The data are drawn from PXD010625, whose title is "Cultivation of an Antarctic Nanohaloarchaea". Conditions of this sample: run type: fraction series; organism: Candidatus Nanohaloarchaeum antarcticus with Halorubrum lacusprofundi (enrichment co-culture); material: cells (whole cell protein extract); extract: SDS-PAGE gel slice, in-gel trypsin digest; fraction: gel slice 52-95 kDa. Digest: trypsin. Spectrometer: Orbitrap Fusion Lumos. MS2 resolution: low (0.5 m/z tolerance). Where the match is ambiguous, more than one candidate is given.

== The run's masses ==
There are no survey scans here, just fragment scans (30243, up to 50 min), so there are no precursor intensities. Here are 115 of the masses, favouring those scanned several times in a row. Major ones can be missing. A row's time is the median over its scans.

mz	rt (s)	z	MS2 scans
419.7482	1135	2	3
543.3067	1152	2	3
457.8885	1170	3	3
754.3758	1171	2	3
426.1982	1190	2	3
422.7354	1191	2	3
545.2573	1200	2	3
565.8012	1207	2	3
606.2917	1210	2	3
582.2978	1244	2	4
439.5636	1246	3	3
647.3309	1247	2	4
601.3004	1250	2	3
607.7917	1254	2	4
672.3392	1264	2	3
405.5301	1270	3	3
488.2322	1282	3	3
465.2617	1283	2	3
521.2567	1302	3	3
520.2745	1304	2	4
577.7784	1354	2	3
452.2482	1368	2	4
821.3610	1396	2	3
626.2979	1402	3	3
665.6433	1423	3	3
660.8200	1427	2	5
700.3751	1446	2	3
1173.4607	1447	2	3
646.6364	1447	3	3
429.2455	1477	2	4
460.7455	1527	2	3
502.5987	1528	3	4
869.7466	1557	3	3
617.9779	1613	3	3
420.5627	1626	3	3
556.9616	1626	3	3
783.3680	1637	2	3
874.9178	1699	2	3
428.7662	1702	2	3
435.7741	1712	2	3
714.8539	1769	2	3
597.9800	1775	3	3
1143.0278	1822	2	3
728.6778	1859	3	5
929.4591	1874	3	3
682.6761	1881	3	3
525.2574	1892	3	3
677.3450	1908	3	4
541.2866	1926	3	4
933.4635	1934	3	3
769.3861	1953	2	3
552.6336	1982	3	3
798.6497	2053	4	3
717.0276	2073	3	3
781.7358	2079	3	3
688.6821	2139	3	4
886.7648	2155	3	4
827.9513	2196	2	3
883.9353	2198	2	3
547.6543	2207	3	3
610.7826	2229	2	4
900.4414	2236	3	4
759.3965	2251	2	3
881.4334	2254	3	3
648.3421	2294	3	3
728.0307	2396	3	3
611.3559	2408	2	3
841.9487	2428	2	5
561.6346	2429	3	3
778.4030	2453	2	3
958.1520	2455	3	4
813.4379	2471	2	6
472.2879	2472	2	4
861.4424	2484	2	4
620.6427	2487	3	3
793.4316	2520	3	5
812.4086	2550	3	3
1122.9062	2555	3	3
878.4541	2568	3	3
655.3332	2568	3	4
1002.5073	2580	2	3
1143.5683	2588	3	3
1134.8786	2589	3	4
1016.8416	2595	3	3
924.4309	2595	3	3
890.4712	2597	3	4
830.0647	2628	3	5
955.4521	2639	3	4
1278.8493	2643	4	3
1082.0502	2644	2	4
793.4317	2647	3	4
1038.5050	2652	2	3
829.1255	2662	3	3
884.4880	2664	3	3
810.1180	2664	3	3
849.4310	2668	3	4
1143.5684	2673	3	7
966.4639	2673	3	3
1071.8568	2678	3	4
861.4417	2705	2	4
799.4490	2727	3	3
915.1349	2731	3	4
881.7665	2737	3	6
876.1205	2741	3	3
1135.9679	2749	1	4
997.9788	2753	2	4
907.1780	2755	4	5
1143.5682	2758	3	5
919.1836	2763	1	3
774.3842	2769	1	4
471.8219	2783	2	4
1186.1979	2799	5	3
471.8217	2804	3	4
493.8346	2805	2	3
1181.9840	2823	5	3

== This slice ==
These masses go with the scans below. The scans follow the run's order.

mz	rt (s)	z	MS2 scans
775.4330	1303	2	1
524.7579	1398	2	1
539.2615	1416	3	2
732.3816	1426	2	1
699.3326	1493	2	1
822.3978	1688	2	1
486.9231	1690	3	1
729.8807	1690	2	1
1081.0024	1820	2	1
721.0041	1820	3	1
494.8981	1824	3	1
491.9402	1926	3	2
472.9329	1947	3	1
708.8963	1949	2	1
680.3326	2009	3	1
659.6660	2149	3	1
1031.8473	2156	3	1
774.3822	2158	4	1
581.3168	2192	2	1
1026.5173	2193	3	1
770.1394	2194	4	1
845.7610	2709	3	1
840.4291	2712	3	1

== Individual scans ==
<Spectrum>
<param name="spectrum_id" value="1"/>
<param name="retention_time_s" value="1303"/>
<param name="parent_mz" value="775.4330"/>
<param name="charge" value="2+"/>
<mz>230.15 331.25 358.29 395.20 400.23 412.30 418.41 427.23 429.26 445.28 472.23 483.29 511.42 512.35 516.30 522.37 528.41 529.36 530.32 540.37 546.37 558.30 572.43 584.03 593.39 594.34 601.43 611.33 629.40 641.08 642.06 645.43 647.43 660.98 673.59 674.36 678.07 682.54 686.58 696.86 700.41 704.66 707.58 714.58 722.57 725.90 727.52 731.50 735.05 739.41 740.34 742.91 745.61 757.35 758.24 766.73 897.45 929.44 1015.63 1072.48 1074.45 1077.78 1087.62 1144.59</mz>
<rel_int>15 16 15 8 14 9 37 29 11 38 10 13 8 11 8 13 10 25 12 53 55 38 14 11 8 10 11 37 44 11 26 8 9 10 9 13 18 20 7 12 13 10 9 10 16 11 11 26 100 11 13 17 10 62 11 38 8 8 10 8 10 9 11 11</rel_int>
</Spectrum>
Top hit: none found

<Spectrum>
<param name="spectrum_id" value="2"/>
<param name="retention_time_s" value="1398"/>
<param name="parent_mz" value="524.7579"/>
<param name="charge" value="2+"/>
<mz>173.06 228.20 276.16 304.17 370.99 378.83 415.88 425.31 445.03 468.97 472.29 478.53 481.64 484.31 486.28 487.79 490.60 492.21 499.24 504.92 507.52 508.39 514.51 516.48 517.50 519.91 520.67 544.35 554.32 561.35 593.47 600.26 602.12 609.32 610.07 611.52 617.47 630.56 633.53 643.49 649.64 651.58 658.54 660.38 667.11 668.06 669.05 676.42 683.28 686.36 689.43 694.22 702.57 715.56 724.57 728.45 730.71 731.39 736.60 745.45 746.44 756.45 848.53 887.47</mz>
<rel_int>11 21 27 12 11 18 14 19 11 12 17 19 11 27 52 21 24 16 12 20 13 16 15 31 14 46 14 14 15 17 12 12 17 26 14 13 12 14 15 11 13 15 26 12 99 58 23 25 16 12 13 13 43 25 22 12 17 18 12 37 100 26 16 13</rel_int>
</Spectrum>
Top hit: unassigned

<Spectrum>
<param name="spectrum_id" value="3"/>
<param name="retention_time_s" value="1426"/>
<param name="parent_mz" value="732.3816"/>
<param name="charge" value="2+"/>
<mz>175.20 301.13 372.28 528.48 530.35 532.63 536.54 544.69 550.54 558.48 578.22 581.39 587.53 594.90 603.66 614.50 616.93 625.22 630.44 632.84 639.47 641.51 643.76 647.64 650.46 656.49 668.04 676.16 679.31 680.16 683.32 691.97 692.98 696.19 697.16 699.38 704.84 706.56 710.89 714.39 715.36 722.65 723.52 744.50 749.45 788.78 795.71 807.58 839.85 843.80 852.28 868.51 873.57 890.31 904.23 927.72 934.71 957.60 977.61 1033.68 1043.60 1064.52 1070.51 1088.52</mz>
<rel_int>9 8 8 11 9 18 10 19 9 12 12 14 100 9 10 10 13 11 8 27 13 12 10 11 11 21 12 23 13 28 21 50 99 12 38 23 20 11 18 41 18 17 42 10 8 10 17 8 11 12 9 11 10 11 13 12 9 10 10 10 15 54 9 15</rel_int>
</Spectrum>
Top hit: no confident match

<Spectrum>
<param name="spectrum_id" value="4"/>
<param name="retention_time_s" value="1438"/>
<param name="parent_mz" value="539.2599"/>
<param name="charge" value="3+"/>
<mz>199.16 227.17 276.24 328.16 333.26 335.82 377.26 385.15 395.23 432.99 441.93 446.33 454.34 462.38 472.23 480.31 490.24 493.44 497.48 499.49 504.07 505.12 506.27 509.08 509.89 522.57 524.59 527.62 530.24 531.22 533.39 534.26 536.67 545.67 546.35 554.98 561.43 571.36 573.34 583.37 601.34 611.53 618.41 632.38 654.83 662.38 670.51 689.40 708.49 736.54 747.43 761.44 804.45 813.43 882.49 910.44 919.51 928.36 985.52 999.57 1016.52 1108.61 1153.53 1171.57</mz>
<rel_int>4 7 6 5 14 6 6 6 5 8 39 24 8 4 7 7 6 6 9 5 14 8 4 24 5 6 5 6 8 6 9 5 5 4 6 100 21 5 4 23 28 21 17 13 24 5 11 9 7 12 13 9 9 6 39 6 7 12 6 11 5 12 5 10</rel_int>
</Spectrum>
Top hit: GSYSLPEPDHKETR
Posterior probability: 95%
Annotation:
| m/z | ion |
|---|---|
| 276.24 | y2 |
| 335.82 | y5^2+ |
| 377.26 | b4-H2O |
| 395.23 | b4 |
| 441.93 | y7^2+ |
| 490.24 | b5-H2O |
| 497.48 | y8-H2O^2+ |
| 533.39 | y4 |
| 554.98 | y9^2+ |
| 611.53 | y10^2+ |
| 654.83 | y11^2+ |
| 670.51 | y5 |
| 736.54 | y12^2+ |
| 813.43 | b8-H2O |
| 882.49 | y7 |
| 1108.61 | y9 |

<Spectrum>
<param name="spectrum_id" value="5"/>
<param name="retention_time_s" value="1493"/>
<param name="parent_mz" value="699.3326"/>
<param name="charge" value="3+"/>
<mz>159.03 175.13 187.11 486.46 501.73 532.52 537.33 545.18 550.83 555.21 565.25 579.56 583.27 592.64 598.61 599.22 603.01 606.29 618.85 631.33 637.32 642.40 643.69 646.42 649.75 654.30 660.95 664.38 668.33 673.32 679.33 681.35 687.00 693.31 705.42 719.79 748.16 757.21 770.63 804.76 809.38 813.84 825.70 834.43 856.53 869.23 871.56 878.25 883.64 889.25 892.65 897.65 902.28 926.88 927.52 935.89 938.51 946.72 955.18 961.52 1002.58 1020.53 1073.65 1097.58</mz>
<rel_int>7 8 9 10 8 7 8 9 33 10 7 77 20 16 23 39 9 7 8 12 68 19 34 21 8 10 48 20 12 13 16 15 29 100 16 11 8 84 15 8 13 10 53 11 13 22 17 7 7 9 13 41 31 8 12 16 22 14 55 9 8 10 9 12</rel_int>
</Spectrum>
Top hit: DADGSHLIEVRTDAESSHR as its M+1 isotope
Posterior probability: 99%
Annotation:
| m/z | ion |
|---|---|
| 159.03 | a2 |
| 175.13 | y1 |
| 187.11 | b2 |
| 486.46 | y4 |
| 537.33 | b15^3+ |
| 550.83 | y14^3+ |
| 565.25 | b6-H2O |
| 579.56 | y10^2+ |
| 583.27 | b6 |
| 637.32 | y17^3+ |
| 643.69 | y11^2+ |
| 660.95 | y18^3+ |
| 668.33 | y6-H2O or a7 |
| 693.31 | parent-H2O^3+ |
| 705.42 | b13^2+ |
| 748.16 | y13-H2O^2+ |
| 757.21 | y13^2+ |
| 809.38 | b8 |
| 825.70 | y14^2+ |
| 869.23 | y15^2+ |
| 883.64 | b17-H2O^2+ |
| 892.65 | b17^2+ |
| 897.65 | y16^2+ |
| 902.28 | y8 |
| 938.51 | b9 |
| 955.18 | y17^2+ |

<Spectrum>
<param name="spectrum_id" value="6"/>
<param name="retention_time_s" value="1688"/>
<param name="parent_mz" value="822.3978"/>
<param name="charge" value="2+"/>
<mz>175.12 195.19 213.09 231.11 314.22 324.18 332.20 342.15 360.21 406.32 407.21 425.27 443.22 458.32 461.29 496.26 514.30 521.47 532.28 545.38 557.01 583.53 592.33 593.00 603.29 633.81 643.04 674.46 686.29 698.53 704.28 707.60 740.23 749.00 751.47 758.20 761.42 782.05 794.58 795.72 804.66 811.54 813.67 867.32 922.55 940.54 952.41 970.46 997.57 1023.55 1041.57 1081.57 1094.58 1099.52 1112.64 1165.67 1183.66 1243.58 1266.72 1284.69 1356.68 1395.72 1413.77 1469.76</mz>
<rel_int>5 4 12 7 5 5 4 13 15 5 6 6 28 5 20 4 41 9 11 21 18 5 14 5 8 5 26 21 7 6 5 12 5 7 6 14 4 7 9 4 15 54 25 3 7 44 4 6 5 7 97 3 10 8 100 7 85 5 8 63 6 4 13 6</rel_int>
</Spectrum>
Top hit: [Acetyl]-STETAATEHESGLLR
Posterior probability: 99%
Annotation:
| m/z | ion |
|---|---|
| 175.12 | y1 |
| 213.09 | b2-H2O |
| 231.11 | b2 |
| 332.20 | a3 |
| 342.15 | b3-H2O |
| 360.21 | b3 |
| 406.32 | y7^2+ |
| 443.22 | b4-H2O |
| 458.32 | y4 |
| 461.29 | b4 |
| 514.30 | b5-H2O |
| 521.47 | y9^2+ |
| 532.28 | b5 |
| 545.38 | y5 |
| 557.01 | y10^2+ |
| 592.33 | y11^2+ |
| 603.29 | b6 |
| 643.04 | y12^2+ |
| 674.46 | y6 |
| 686.29 | b7-H2O |
| 704.28 | b7 |
| 707.60 | y13^2+ |
| 749.00 | y14-H2O^2+ |
| 758.20 | y14^2+ |
| 811.54 | y7 |
| 813.67 | parent-H2O^2+ |
| 922.55 | y8-H2O |
| 940.54 | y8 |
| 952.41 | b9-H2O |
| 970.46 | b9 |
| 1023.55 | y9-H2O |
| 1041.57 | y9 |
| 1081.57 | b10-H2O |
| 1094.58 | y10-H2O |
| 1099.52 | b10 |
| 1112.64 | y10 |
| 1165.67 | y11-H2O |
| 1183.66 | y11 |
| 1243.58 | b12 |
| 1266.72 | y12-H2O |
| 1284.69 | y12 |
| 1356.68 | b13 |
| 1395.72 | y13-H2O |
| 1413.77 | y13 |
| 1469.76 | b14 |

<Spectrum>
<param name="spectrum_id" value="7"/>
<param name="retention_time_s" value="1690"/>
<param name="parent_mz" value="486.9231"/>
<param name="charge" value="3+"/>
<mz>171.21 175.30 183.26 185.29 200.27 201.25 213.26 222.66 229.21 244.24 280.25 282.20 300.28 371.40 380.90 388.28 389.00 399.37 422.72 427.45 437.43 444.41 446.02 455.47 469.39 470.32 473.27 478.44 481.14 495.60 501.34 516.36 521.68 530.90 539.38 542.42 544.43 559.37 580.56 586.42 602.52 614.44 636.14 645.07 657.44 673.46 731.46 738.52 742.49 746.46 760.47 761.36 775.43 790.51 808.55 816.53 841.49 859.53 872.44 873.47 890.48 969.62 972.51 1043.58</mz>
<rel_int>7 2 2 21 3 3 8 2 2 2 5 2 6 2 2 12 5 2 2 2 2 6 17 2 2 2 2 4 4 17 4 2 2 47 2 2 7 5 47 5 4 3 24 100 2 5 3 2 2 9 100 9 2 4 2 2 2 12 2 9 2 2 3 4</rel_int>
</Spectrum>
Top hit: GIEVAVDTDDRIR
Posterior probability: 99%
Annotation:
| m/z | ion |
|---|---|
| 171.21 | b2 |
| 280.25 | y4^2+ |
| 300.28 | b3 |
| 388.28 | y6^2+ |
| 399.37 | b4 |
| 427.45 | y3-NH3 |
| 444.41 | y3 |
| 446.02 | y7^2+ |
| 470.32 | b5 |
| 495.60 | y8^2+ |
| 530.90 | y9^2+ |
| 559.37 | y4 |
| 580.56 | y10^2+ |
| 586.42 | b11^2+ |
| 636.14 | y11-H2O^2+ |
| 645.07 | y11^2+ |
| 657.44 | y5-NH3 |
| 873.47 | y7-NH3 |
| 890.48 | y7 |

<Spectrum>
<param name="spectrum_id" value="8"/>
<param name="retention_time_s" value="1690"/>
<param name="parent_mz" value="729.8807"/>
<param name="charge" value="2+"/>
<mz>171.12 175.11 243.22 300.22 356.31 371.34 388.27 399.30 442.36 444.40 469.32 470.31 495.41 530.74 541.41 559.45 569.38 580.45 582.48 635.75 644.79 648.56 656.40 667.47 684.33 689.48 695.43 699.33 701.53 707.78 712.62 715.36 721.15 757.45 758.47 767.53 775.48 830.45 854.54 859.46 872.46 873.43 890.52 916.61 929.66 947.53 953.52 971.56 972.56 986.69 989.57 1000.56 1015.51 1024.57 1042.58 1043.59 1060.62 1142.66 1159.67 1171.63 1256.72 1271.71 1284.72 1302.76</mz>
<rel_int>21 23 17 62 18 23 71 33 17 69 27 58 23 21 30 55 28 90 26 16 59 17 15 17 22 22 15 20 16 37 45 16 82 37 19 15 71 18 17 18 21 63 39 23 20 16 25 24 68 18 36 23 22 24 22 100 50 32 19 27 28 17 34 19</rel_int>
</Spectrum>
Same neutral mass as scan 7, at another charge and at about the same time. Recurring here: scan 7's b5, y3, y4, y6^2+, y7, y8^2+, y10^2+ and y11^2+.
Top hit: GIEVAVDTDDRIR
Posterior probability: 99%
Annotation:
| m/z | ion |
|---|---|
| 171.12 | b2 |
| 175.11 | y1 |
| 300.22 | b3 |
| 371.34 | a4 |
| 388.27 | y6^2+ |
| 399.30 | b4 |
| 442.36 | a5 |
| 444.40 | y3 |
| 470.31 | b5 |
| 495.41 | y8^2+ |
| 541.41 | y4-H2O or a6 |
| 559.45 | y4 |
| 569.38 | b6 |
| 580.45 | y10^2+ |
| 644.79 | y11^2+ |
| 656.40 | y5-H2O or a7 |
| 684.33 | b7 |
| 701.53 | y12^2+ |
| 721.15 | parent-H2O^2+ |
| 767.53 | b8-H2O |
| 775.48 | y6 |
| 872.46 | y7-H2O or a9 |
| 890.52 | y7 |
| 971.56 | y8-H2O |
| 989.57 | y8 |
| 1015.51 | b10 |
| 1042.58 | y9-H2O |
| 1060.62 | y9 |
| 1159.67 | y10 |
| 1171.63 | b11 |
| 1256.72 | a12 |
| 1271.71 | y11-NH3 |
| 1284.72 | b12 |

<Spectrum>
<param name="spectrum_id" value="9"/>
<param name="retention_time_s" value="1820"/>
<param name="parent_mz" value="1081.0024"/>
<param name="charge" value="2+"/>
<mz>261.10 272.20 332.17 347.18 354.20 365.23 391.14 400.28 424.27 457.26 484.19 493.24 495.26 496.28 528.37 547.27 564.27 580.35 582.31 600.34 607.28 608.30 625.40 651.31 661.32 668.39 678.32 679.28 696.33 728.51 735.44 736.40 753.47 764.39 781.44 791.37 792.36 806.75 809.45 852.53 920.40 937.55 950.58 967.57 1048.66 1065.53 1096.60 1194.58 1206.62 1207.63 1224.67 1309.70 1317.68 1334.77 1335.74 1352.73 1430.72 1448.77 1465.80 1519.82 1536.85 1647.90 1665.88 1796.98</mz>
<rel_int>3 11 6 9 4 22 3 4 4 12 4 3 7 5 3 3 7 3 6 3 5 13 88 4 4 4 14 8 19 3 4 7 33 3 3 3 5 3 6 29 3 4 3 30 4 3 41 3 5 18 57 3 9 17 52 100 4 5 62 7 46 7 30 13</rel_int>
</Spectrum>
Top hit: NSYMEAIQQEDVQPAGQPR
Posterior probability: 99%
Annotation:
| m/z | ion |
|---|---|
| 272.20 | y2 |
| 347.18 | b3-H2O |
| 365.23 | b3 |
| 400.28 | y3 |
| 457.26 | y4 |
| 496.28 | b4 |
| 528.37 | y5 |
| 607.28 | b5-H2O |
| 608.30 | b5-NH3 |
| 625.40 | y6 |
| 678.32 | b6-H2O |
| 696.33 | b6 |
| 735.44 | y7-H2O |
| 736.40 | y7-NH3 |
| 753.47 | y7 |
| 781.44 | a7 |
| 791.37 | b7-H2O |
| 792.36 | b7-NH3 |
| 809.45 | b7 |
| 852.53 | y8 |
| 920.40 | b8-NH3 |
| 937.55 | b8 |
| 950.58 | y9-NH3 |
| 967.57 | y9 |
| 1065.53 | b9 |
| 1096.60 | y10 |
| 1194.58 | b10 |
| 1206.62 | y11-H2O |
| 1207.63 | y11-NH3 |
| 1224.67 | y11 |
| 1309.70 | b11 |
| 1334.77 | y12-H2O |
| 1335.74 | y12-NH3 |
| 1352.73 | y12 |
| 1448.77 | y13-NH3 |
| 1465.80 | y13 |
| 1536.85 | y14 |
| 1647.90 | y15-H2O |
| 1665.88 | y15 |
| 1796.98 | y16 |

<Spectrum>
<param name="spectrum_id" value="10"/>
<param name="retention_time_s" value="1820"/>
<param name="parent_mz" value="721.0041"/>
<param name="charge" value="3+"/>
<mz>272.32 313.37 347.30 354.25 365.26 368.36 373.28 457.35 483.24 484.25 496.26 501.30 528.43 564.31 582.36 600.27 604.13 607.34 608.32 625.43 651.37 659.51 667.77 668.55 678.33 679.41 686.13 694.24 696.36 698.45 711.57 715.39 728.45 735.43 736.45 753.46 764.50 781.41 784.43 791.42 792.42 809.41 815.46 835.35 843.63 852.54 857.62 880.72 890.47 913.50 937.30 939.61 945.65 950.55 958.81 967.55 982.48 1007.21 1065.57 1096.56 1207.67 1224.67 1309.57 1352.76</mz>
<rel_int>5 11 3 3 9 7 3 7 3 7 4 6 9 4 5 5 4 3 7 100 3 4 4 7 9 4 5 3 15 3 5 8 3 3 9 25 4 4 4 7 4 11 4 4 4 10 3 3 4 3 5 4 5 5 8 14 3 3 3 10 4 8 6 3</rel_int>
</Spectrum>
Same neutral mass as scan 9, in a different charge state and at about the same time. The peaks in common include that scan's y5, y6, y7, y8, y9, y10, y11 and y12.
Top hit: NSYMEAIQQEDVQPAGQPR
Posterior probability: 99%
Annotation:
| m/z | ion |
|---|---|
| 272.32 | y2 |
| 313.37 | y6^2+ or b5^2+ |
| 347.30 | b3-H2O |
| 365.26 | b3 |
| 457.35 | y4 |
| 484.25 | y9^2+ |
| 496.26 | b4 |
| 528.43 | y5 |
| 625.43 | y6 |
| 678.33 | b6-H2O |
| 679.41 | b6-H2O isotope |
| 696.36 | b6 |
| 735.43 | y7-H2O |
| 736.45 | y7-NH3 |
| 753.46 | y7 |
| 781.41 | a7 |
| 791.42 | b7-H2O |
| 809.41 | b7 |
| 852.54 | y8 |
| 945.65 | b17^2+ |
| 950.55 | y9-NH3 |
| 967.55 | y9 |
| 1065.57 | b9 |
| 1096.56 | y10 |
| 1207.67 | y11-NH3 |
| 1224.67 | y11 |
| 1309.57 | b11 |
| 1352.76 | y12 |

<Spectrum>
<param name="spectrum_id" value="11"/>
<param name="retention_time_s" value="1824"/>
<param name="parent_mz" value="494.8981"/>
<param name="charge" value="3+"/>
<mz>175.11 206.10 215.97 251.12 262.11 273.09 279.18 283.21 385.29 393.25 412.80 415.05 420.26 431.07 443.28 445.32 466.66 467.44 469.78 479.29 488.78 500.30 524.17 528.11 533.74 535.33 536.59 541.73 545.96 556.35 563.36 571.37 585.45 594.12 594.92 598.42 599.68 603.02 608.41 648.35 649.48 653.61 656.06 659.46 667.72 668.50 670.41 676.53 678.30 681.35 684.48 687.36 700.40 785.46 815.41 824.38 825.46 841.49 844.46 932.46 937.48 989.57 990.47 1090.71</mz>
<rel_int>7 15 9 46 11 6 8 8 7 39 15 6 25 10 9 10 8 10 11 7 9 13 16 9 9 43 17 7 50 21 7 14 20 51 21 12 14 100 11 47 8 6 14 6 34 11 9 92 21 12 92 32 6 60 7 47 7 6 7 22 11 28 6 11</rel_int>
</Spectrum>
Top hit: none found

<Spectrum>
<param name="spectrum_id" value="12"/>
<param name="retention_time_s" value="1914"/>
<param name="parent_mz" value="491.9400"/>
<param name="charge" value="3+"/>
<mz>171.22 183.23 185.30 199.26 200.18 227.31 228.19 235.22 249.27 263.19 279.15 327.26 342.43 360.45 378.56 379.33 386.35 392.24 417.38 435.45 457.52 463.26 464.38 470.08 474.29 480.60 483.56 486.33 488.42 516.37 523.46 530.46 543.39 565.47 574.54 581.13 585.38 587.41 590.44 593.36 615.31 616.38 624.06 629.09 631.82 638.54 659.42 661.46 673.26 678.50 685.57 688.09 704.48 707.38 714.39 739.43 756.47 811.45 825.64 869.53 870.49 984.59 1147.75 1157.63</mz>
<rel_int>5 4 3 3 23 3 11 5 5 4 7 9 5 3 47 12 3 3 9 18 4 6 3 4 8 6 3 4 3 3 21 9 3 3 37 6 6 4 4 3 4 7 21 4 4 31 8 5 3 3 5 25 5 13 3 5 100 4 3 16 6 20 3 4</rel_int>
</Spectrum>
Top hit: NLVYDIPEIGK[Carbamidomethyl]R
Posterior probability: 70%
Annotation:
| m/z | ion |
|---|---|
| 200.18 | a2 |
| 228.19 | b2 |
| 327.26 | b3 |
| 378.56 | y6^2+ |
| 417.38 | y3 |
| 435.45 | y7^2+ |
| 530.46 | y4 |
| 574.54 | y9^2+ |
| 587.41 | b5-H2O |
| 624.06 | y10^2+ |
| 659.42 | y5 |
| 739.43 | y6-NH3 |
| 756.47 | y6 |
| 869.53 | y7 |
| 870.49 | y7 isotope |
| 984.59 | y8 |
| 1147.75 | y9 |

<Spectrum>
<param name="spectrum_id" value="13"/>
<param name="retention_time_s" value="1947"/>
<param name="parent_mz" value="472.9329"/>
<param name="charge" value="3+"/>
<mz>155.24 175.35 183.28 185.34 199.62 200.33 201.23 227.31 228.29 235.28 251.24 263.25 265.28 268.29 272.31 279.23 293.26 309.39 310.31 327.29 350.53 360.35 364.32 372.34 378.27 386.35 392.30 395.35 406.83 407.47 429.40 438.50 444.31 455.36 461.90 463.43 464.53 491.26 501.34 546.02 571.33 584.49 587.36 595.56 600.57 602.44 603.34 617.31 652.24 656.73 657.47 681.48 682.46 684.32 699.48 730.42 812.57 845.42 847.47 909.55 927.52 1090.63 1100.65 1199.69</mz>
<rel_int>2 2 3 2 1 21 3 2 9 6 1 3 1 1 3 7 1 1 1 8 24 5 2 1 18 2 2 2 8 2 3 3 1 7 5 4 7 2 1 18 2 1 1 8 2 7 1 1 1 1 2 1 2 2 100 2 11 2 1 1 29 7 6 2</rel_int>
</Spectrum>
Top hit: NLVYDIPEIGKR
Posterior probability: 99%
Annotation:
| m/z | ion |
|---|---|
| 175.35 | y1 |
| 200.33 | a2 |
| 228.29 | b2 |
| 327.29 | b3 |
| 350.53 | y6^2+ |
| 360.35 | y3 |
| 406.83 | y7^2+ |
| 464.53 | y8^2+ |
| 546.02 | y9^2+ |
| 595.56 | y10^2+ |
| 602.44 | y5 |
| 603.34 | y5 isotope |
| 682.46 | y6-NH3 |
| 699.48 | y6 |
| 812.57 | y7 |
| 927.52 | y8 |
| 1090.63 | y9 |

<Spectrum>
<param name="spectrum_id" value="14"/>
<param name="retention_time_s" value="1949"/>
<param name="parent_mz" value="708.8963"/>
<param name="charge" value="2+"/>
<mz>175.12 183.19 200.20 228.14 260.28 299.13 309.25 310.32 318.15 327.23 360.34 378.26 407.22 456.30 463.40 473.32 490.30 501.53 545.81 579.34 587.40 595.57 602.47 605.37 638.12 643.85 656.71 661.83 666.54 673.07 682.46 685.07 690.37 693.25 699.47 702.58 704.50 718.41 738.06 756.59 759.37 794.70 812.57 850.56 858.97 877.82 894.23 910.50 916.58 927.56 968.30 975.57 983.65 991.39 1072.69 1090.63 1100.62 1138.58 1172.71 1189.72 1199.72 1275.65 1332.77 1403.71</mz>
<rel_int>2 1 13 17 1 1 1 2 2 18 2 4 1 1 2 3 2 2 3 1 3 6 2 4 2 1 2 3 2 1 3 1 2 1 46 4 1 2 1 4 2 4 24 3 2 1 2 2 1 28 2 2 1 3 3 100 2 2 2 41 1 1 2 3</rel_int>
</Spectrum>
Same neutral mass as scan 13, at another charge and at about the same time. The peaks in common include that scan's y1, y5, y6, y7, y8, y9, y9^2+ and y10^2+.
Top hit: NLVYDIPEIGKR
Posterior probability: 99%
Annotation:
| m/z | ion |
|---|---|
| 175.12 | y1 |
| 200.20 | a2 |
| 228.14 | b2 |
| 309.25 | b3-H2O |
| 310.32 | b3-NH3 |
| 327.23 | b3 |
| 490.30 | b4 |
| 545.81 | y9^2+ |
| 587.40 | b5-H2O |
| 595.57 | y10^2+ |
| 602.47 | y5 |
| 605.37 | b5 |
| 682.46 | y6-NH3 |
| 690.37 | a6 |
| 699.47 | y6 |
| 718.41 | b6 |
| 812.57 | y7 |
| 927.56 | y8 |
| 1072.69 | y9-H2O |
| 1090.63 | y9 |
| 1189.72 | y10 |

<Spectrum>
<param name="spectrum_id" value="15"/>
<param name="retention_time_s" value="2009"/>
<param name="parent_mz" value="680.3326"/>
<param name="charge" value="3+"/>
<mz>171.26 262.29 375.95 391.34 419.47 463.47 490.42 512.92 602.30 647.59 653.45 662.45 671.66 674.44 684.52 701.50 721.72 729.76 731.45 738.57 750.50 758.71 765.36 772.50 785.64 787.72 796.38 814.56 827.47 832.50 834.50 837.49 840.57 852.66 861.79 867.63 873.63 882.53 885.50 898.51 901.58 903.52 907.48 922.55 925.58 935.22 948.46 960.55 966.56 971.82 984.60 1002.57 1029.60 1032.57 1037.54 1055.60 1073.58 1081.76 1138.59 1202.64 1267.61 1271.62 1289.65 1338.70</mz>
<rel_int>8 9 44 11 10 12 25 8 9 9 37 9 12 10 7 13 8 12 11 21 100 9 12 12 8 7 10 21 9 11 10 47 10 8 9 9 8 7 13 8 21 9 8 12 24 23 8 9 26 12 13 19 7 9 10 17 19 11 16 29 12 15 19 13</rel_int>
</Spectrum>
Top hit: GLFFVHAETAESPYVESR
Posterior probability: 99%
Annotation:
| m/z | ion |
|---|---|
| 171.26 | b2 |
| 262.29 | y2 |
| 375.95 | y6^2+ |
| 391.34 | y3 |
| 419.47 | y7^2+ |
| 490.42 | y4 |
| 653.45 | y5 |
| 674.44 | parent-H2O^3+ |
| 684.52 | b6-NH3 |
| 701.50 | b6 |
| 738.57 | y13^2+ |
| 750.50 | y6 |
| 772.50 | b7 |
| 787.72 | y14^2+ |
| 837.49 | y7 |
| 852.66 | y15-H2O^2+ |
| 861.79 | y15^2+ |
| 901.58 | b8 |
| 935.22 | y16^2+ |
| 966.56 | y8 |
| 984.60 | b9-H2O |
| 1002.57 | b9 |
| 1037.54 | y9 |
| 1055.60 | b10-H2O |
| 1073.58 | b10 |
| 1138.59 | y10 |
| 1202.64 | b11 |
| 1267.61 | y11 |
| 1289.65 | b12 |
| 1338.70 | y12 |

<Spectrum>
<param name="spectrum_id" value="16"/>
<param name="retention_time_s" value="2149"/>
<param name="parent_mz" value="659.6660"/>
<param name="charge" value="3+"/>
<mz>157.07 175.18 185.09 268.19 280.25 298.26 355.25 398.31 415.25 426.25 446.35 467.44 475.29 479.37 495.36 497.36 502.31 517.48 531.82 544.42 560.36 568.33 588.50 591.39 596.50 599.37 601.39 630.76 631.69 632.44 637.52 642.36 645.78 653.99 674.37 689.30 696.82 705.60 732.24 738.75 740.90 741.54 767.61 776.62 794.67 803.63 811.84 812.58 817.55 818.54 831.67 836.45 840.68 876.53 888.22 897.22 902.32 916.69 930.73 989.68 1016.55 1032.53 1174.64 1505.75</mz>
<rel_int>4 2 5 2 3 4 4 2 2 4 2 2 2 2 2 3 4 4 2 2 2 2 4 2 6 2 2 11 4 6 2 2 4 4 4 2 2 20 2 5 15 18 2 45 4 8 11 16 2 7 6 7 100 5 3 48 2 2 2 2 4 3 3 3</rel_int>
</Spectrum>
Top hit: SPLGAAAFAGTPFDIDRDR
Posterior probability: 99%
Annotation:
| m/z | ion |
|---|---|
| 175.18 | y1 |
| 185.09 | b2 |
| 280.25 | b3-H2O |
| 298.26 | b3 |
| 355.25 | b4 |
| 426.25 | b5 |
| 446.35 | y3 |
| 479.37 | b6-H2O |
| 497.36 | b6 |
| 517.48 | y8^2+ |
| 568.33 | b7 |
| 596.50 | y10^2+ |
| 630.76 | y18^3+ |
| 674.37 | y5 |
| 705.60 | y12^2+ |
| 740.90 | y13^2+ |
| 776.62 | y14^2+ |
| 811.84 | y15^2+ |
| 840.68 | y16^2+ |
| 897.22 | y17^2+ |
| 1016.55 | y8-NH3 |

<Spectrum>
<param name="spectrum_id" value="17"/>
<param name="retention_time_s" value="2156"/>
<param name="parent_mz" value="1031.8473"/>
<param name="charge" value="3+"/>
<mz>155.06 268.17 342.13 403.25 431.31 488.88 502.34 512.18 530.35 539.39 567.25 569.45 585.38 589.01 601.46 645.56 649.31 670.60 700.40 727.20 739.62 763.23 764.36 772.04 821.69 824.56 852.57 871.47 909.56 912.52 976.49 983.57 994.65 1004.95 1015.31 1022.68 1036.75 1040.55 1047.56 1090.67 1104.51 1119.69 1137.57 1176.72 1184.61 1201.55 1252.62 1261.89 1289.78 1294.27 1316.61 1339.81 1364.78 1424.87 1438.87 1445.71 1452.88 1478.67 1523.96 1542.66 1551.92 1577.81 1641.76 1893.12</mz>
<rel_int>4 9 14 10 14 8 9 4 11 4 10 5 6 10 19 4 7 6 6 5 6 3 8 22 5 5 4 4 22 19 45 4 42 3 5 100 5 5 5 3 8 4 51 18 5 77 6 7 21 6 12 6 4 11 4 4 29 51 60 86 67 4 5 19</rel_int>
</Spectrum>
Top hit: VVRPTGELGIPGLYVPEDPGAPDDM[Oxidation]AAQGR
Posterior probability: 99%
Annotation:
| m/z | ion |
|---|---|
| 268.17 | b5-H2O^2+ |
| 431.31 | y4 |
| 488.88 | y9^2+ |
| 502.34 | y5 |
| 589.01 | b12^2+ |
| 601.46 | y12^2+ |
| 645.56 | b13^2+ |
| 649.31 | y6 |
| 727.20 | b14^2+ |
| 739.62 | b7 |
| 764.36 | y7 |
| 772.04 | y15^2+ |
| 821.69 | y16^2+ |
| 824.56 | a8 |
| 852.57 | b8 |
| 909.56 | b9 |
| 976.49 | y9 |
| 994.65 | a10 |
| 1015.31 | b20-H2O^2+ |
| 1022.68 | b10 |
| 1036.75 | y20^2+ |
| 1047.56 | y10 |
| 1104.51 | y11 |
| 1119.69 | b11 |
| 1176.72 | b12 |
| 1184.61 | y12-NH3 |
| 1201.55 | y12 |
| 1289.78 | b13 |
| 1316.61 | y13 |
| 1424.87 | a14 |
| 1445.71 | y14 |
| 1452.88 | b14 |
| 1542.66 | y15 |
| 1551.92 | b15 |
| 1641.76 | y16 |
| 1893.12 | b18 |

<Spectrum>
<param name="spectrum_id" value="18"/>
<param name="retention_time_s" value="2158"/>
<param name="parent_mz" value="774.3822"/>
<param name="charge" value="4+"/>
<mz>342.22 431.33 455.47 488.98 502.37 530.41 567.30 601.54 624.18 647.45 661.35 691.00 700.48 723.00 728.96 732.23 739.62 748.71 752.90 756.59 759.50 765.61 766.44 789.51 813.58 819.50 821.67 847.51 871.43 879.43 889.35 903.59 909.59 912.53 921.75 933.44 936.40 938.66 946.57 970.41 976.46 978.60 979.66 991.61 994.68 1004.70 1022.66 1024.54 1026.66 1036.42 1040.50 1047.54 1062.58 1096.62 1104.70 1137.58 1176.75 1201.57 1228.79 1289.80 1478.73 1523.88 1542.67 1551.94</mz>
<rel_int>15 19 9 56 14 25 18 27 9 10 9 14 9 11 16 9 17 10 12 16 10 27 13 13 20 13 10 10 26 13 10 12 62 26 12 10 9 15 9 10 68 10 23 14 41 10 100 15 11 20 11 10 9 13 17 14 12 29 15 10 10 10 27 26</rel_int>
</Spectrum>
Top hit: VVRPTGELGIPGLYVPEDPGAPDDM[Oxidation]AAQGR as its M+1 isotope
Posterior probability: 90%
Annotation:
| m/z | ion |
|---|---|
| 342.22 | y3-H2O |
| 431.33 | y4 |
| 455.47 | b9^2+ |
| 488.98 | y9^2+ |
| 502.37 | y5 |
| 601.54 | y12^2+ |
| 821.67 | y16^2+ |
| 879.43 | y8 |
| 909.59 | b9 |
| 976.46 | y9 |
| 994.68 | a10 |
| 1004.70 | b10-H2O |
| 1022.66 | b10 |
| 1036.42 | y20^2+ |
| 1047.54 | y10 |
| 1176.75 | b12 |
| 1201.57 | y12 |
| 1289.80 | b13 |
| 1542.67 | y15 |
| 1551.94 | b15 |

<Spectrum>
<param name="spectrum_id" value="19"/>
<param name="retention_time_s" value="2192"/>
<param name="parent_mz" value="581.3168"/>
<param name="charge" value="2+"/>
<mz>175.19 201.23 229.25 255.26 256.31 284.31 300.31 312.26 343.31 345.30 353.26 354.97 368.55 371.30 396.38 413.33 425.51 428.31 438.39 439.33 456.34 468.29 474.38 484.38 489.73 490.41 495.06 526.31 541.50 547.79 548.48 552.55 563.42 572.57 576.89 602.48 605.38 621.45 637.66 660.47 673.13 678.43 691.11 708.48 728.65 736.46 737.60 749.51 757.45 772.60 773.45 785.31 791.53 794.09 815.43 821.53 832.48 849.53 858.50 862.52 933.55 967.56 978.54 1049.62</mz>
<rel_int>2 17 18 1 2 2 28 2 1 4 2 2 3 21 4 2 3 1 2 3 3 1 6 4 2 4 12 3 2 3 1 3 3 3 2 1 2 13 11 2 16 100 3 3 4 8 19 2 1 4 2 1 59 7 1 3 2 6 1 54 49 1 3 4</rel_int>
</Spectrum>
Top hit: DLAALGFEAVR
Posterior probability: 99%
Annotation:
| m/z | ion |
|---|---|
| 175.19 | y1 |
| 201.23 | a2 |
| 229.25 | b2 |
| 300.31 | b3 |
| 345.30 | y3 |
| 371.30 | b4 |
| 396.38 | y7^2+ |
| 474.38 | y4 |
| 484.38 | b5 |
| 541.50 | b6 |
| 572.57 | parent-H2O^2+ |
| 621.45 | y5 |
| 678.43 | y6 |
| 791.53 | y7 |
| 862.52 | y8 |
| 933.55 | y9 |

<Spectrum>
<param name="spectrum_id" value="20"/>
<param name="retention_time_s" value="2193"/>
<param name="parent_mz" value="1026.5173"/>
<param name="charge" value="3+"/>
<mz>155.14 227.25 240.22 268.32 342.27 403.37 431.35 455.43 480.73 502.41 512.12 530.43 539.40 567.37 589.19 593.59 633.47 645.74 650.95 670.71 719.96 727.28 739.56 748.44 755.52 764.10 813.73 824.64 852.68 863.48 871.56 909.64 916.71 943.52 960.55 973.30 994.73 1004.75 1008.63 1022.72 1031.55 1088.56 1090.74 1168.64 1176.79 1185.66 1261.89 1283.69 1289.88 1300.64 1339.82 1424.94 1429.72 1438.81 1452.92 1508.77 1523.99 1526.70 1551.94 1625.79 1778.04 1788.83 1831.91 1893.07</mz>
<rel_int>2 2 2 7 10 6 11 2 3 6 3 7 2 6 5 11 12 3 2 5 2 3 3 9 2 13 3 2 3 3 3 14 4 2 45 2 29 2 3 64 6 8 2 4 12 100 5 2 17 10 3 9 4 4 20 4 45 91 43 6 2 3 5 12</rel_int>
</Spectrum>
Compared with scan 17, the neutral mass is about 15.99 Da lighter. Shared peaks include scan 17's b12^2+, b13, b13^2+, b14, b15, b18, y4 and y5. Shifted by that mass, divided by the ion's charge: that scan's y6 to 633.47, y7 to 748.44, y9 to 960.55, y9^2+ to 480.73, y10 to 1031.55.
Top hit: VVRPTGELGIPGLYVPEDPGAPDDMAAQGR
Posterior probability: 99%
Annotation:
| m/z | ion |
|---|---|
| 342.27 | y3-H2O |
| 431.35 | y4 |
| 480.73 | y9^2+ |
| 502.41 | y5 |
| 512.12 | b10^2+ |
| 589.19 | b12^2+ |
| 593.59 | y12^2+ or b6-NH3 |
| 633.47 | y6 |
| 645.74 | b13^2+ |
| 650.95 | y13^2+ |
| 739.56 | b7 |
| 748.44 | y7 |
| 764.10 | y15^2+ |
| 813.73 | y16^2+ |
| 824.64 | a8 |
| 852.68 | b8 |
| 863.48 | y8 |
| 909.64 | b9 |
| 943.52 | y9-NH3 |
| 960.55 | y9 |
| 994.73 | a10 |
| 1004.75 | b10-H2O |
| 1022.72 | b10 |
| 1031.55 | y10 |
| 1088.56 | y11 |
| 1168.64 | y12-NH3 |
| 1176.79 | b12 |
| 1185.66 | y12 |
| 1261.89 | a13 |
| 1283.69 | y13-NH3 |
| 1289.88 | b13 |
| 1300.64 | y13 |
| 1424.94 | a14 |
| 1429.72 | y14 |
| 1452.92 | b14 |
| 1508.77 | y15-H2O |
| 1523.99 | a15 |
| 1526.70 | y15 |
| 1551.94 | b15 |
| 1625.79 | y16 |
| 1778.04 | b17 |
| 1788.83 | y17 |
| 1893.07 | b18 |

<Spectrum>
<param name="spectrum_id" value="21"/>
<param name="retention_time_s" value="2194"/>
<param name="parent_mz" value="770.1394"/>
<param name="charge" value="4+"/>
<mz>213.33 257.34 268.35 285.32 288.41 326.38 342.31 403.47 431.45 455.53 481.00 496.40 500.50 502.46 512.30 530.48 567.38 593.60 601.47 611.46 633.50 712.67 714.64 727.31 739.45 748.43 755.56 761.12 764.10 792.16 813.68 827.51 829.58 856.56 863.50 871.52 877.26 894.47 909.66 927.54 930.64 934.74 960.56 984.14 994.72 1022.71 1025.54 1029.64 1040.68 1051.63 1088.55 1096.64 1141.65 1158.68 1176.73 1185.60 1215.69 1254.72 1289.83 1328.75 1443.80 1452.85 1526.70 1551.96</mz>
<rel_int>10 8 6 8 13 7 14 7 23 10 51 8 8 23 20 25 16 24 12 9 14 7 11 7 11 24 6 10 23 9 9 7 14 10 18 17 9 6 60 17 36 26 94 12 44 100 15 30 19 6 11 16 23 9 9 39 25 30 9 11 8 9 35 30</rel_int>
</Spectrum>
The same neutral mass as scan 20, at another charge and at about the same time. Recurring here: that scan's y8, y9, y9^2+, y11, y12, y15, y15^2+ and y16^2+.
Top hit: VVRPTGELGIPGLYVPEDPGAPDDMAAQGR
Posterior probability: 99%
Annotation:
| m/z | ion |
|---|---|
| 268.35 | b5-H2O^2+ |
| 342.31 | y3-H2O |
| 431.45 | y4 |
| 455.53 | b9^2+ |
| 481.00 | y9^2+ |
| 502.46 | y5 |
| 593.60 | y12^2+ |
| 633.50 | y6 |
| 727.31 | b14^2+ |
| 739.45 | b7 |
| 748.43 | y7 |
| 764.10 | y15^2+ |
| 813.68 | y16^2+ |
| 863.50 | y8 |
| 909.66 | b9 |
| 960.56 | y9 |
| 994.72 | a10 |
| 1022.71 | b10 |
| 1088.55 | y11 |
| 1158.68 | b12-H2O |
| 1176.73 | b12 |
| 1185.60 | y12 |
| 1289.83 | b13 |
| 1526.70 | y15 |
| 1551.96 | b15 |

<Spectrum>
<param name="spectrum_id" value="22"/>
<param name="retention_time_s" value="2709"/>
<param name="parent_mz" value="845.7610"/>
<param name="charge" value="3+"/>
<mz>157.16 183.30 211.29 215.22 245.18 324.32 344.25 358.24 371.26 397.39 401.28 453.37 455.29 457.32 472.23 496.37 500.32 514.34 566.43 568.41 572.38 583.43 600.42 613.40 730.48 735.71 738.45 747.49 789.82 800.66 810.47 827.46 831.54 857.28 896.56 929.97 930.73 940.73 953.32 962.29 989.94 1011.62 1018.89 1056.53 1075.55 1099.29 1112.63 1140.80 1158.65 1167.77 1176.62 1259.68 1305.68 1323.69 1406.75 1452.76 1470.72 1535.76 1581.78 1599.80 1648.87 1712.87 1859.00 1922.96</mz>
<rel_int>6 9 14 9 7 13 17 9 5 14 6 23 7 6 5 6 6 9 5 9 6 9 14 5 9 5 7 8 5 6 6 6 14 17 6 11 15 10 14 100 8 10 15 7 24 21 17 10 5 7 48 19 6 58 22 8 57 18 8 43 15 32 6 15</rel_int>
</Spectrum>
Top hit: GVVDELPILEFFTDETM[Oxidation]SVHLK
Posterior probability: 99%
Annotation:
| m/z | ion |
|---|---|
| 157.16 | b2 |
| 371.26 | b4 |
| 397.39 | y3 |
| 496.37 | y4 |
| 500.32 | b5 |
| 566.43 | y5-NH3 |
| 583.43 | y5 |
| 613.40 | b6 |
| 730.48 | y6 |
| 735.71 | y12^2+ |
| 800.66 | y13^2+ |
| 831.54 | y7 |
| 857.28 | y14^2+ |
| 962.29 | y16^2+ |
| 1011.62 | b18-H2O^2+ |
| 1018.89 | y17^2+ |
| 1075.55 | y9 |
| 1140.80 | y19^2+ |
| 1158.65 | y10-H2O |
| 1176.62 | y10 |
| 1305.68 | y11-H2O |
| 1323.69 | y11 |
| 1452.76 | y12-H2O |
| 1470.72 | y12 |
| 1581.78 | y13-H2O |
| 1599.80 | y13 |
| 1712.87 | y14 |
| 1922.96 | y16 |

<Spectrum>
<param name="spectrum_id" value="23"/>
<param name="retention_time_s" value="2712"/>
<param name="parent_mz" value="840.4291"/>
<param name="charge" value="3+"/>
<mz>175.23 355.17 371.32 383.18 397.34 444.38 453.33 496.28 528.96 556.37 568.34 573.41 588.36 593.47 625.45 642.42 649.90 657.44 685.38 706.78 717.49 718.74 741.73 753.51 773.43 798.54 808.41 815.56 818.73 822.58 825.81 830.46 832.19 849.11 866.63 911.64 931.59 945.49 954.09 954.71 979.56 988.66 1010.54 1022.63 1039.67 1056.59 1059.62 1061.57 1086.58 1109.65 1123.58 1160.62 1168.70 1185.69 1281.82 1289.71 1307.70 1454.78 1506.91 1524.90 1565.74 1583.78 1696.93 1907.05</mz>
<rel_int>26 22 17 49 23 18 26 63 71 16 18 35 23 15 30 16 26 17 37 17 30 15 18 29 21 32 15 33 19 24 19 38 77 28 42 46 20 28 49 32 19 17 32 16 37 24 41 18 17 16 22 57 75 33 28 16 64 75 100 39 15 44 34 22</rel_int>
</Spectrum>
Relative to scan 22, this peptide measures about 16.00 Da lighter. Shared peaks include that scan's b4, y3 and y4. Shifted by that mass: scan 22's y7 to 815.56, y9 to 1059.62, y10 to 1160.62, y11 to 1307.70, y12 to 1454.78.
Top hit: GVVDELPILEFFTDETMSVHLK
Posterior probability: 99%
Annotation:
| m/z | ion |
|---|---|
| 371.32 | b4 |
| 397.34 | y3 |
| 496.28 | y4 |
| 528.96 | y13^3+ |
| 717.49 | y18^3+ |
| 815.56 | y7 |
| 849.11 | y14^2+ |
| 954.09 | y16^2+ |
| 1010.54 | y17^2+ |
| 1059.62 | y9 |
| 1123.58 | y19-H2O^2+ |
| 1160.62 | y10 |
| 1289.71 | y11-H2O |
| 1307.70 | y11 |
| 1454.78 | y12 |
| 1583.78 | y13 |
| 1696.93 | y14 |
| 1907.05 | y16 |

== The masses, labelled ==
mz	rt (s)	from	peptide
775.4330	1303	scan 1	unlabelled
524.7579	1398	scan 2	unlabelled
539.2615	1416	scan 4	GSYSLPEPDHKETR
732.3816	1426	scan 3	unlabelled
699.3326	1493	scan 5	DADGSHLIEVRTDAESSHR as its M+1 isotope
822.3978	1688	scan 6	[Acetyl]-STETAATEHESGLLR
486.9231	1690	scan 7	GIEVAVDTDDRIR
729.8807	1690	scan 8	GIEVAVDTDDRIR
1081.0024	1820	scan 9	NSYMEAIQQEDVQPAGQPR
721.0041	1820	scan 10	NSYMEAIQQEDVQPAGQPR
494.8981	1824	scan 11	unlabelled
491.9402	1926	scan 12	NLVYDIPEIGK[Carbamidomethyl]R (uncertain)
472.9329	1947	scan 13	NLVYDIPEIGKR
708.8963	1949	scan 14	NLVYDIPEIGKR
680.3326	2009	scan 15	GLFFVHAETAESPYVESR
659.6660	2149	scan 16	SPLGAAAFAGTPFDIDRDR
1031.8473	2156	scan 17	VVRPTGELGIPGLYVPEDPGAPDDM[Oxidation]AAQGR
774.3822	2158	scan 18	VVRPTGELGIPGLYVPEDPGAPDDM[Oxidation]AAQGR as its M+1 isotope
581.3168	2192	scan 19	DLAALGFEAVR
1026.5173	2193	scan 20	VVRPTGELGIPGLYVPEDPGAPDDMAAQGR
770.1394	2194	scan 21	VVRPTGELGIPGLYVPEDPGAPDDMAAQGR
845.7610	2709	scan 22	GVVDELPILEFFTDETM[Oxidation]SVHLK
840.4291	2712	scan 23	GVVDELPILEFFTDETMSVHLK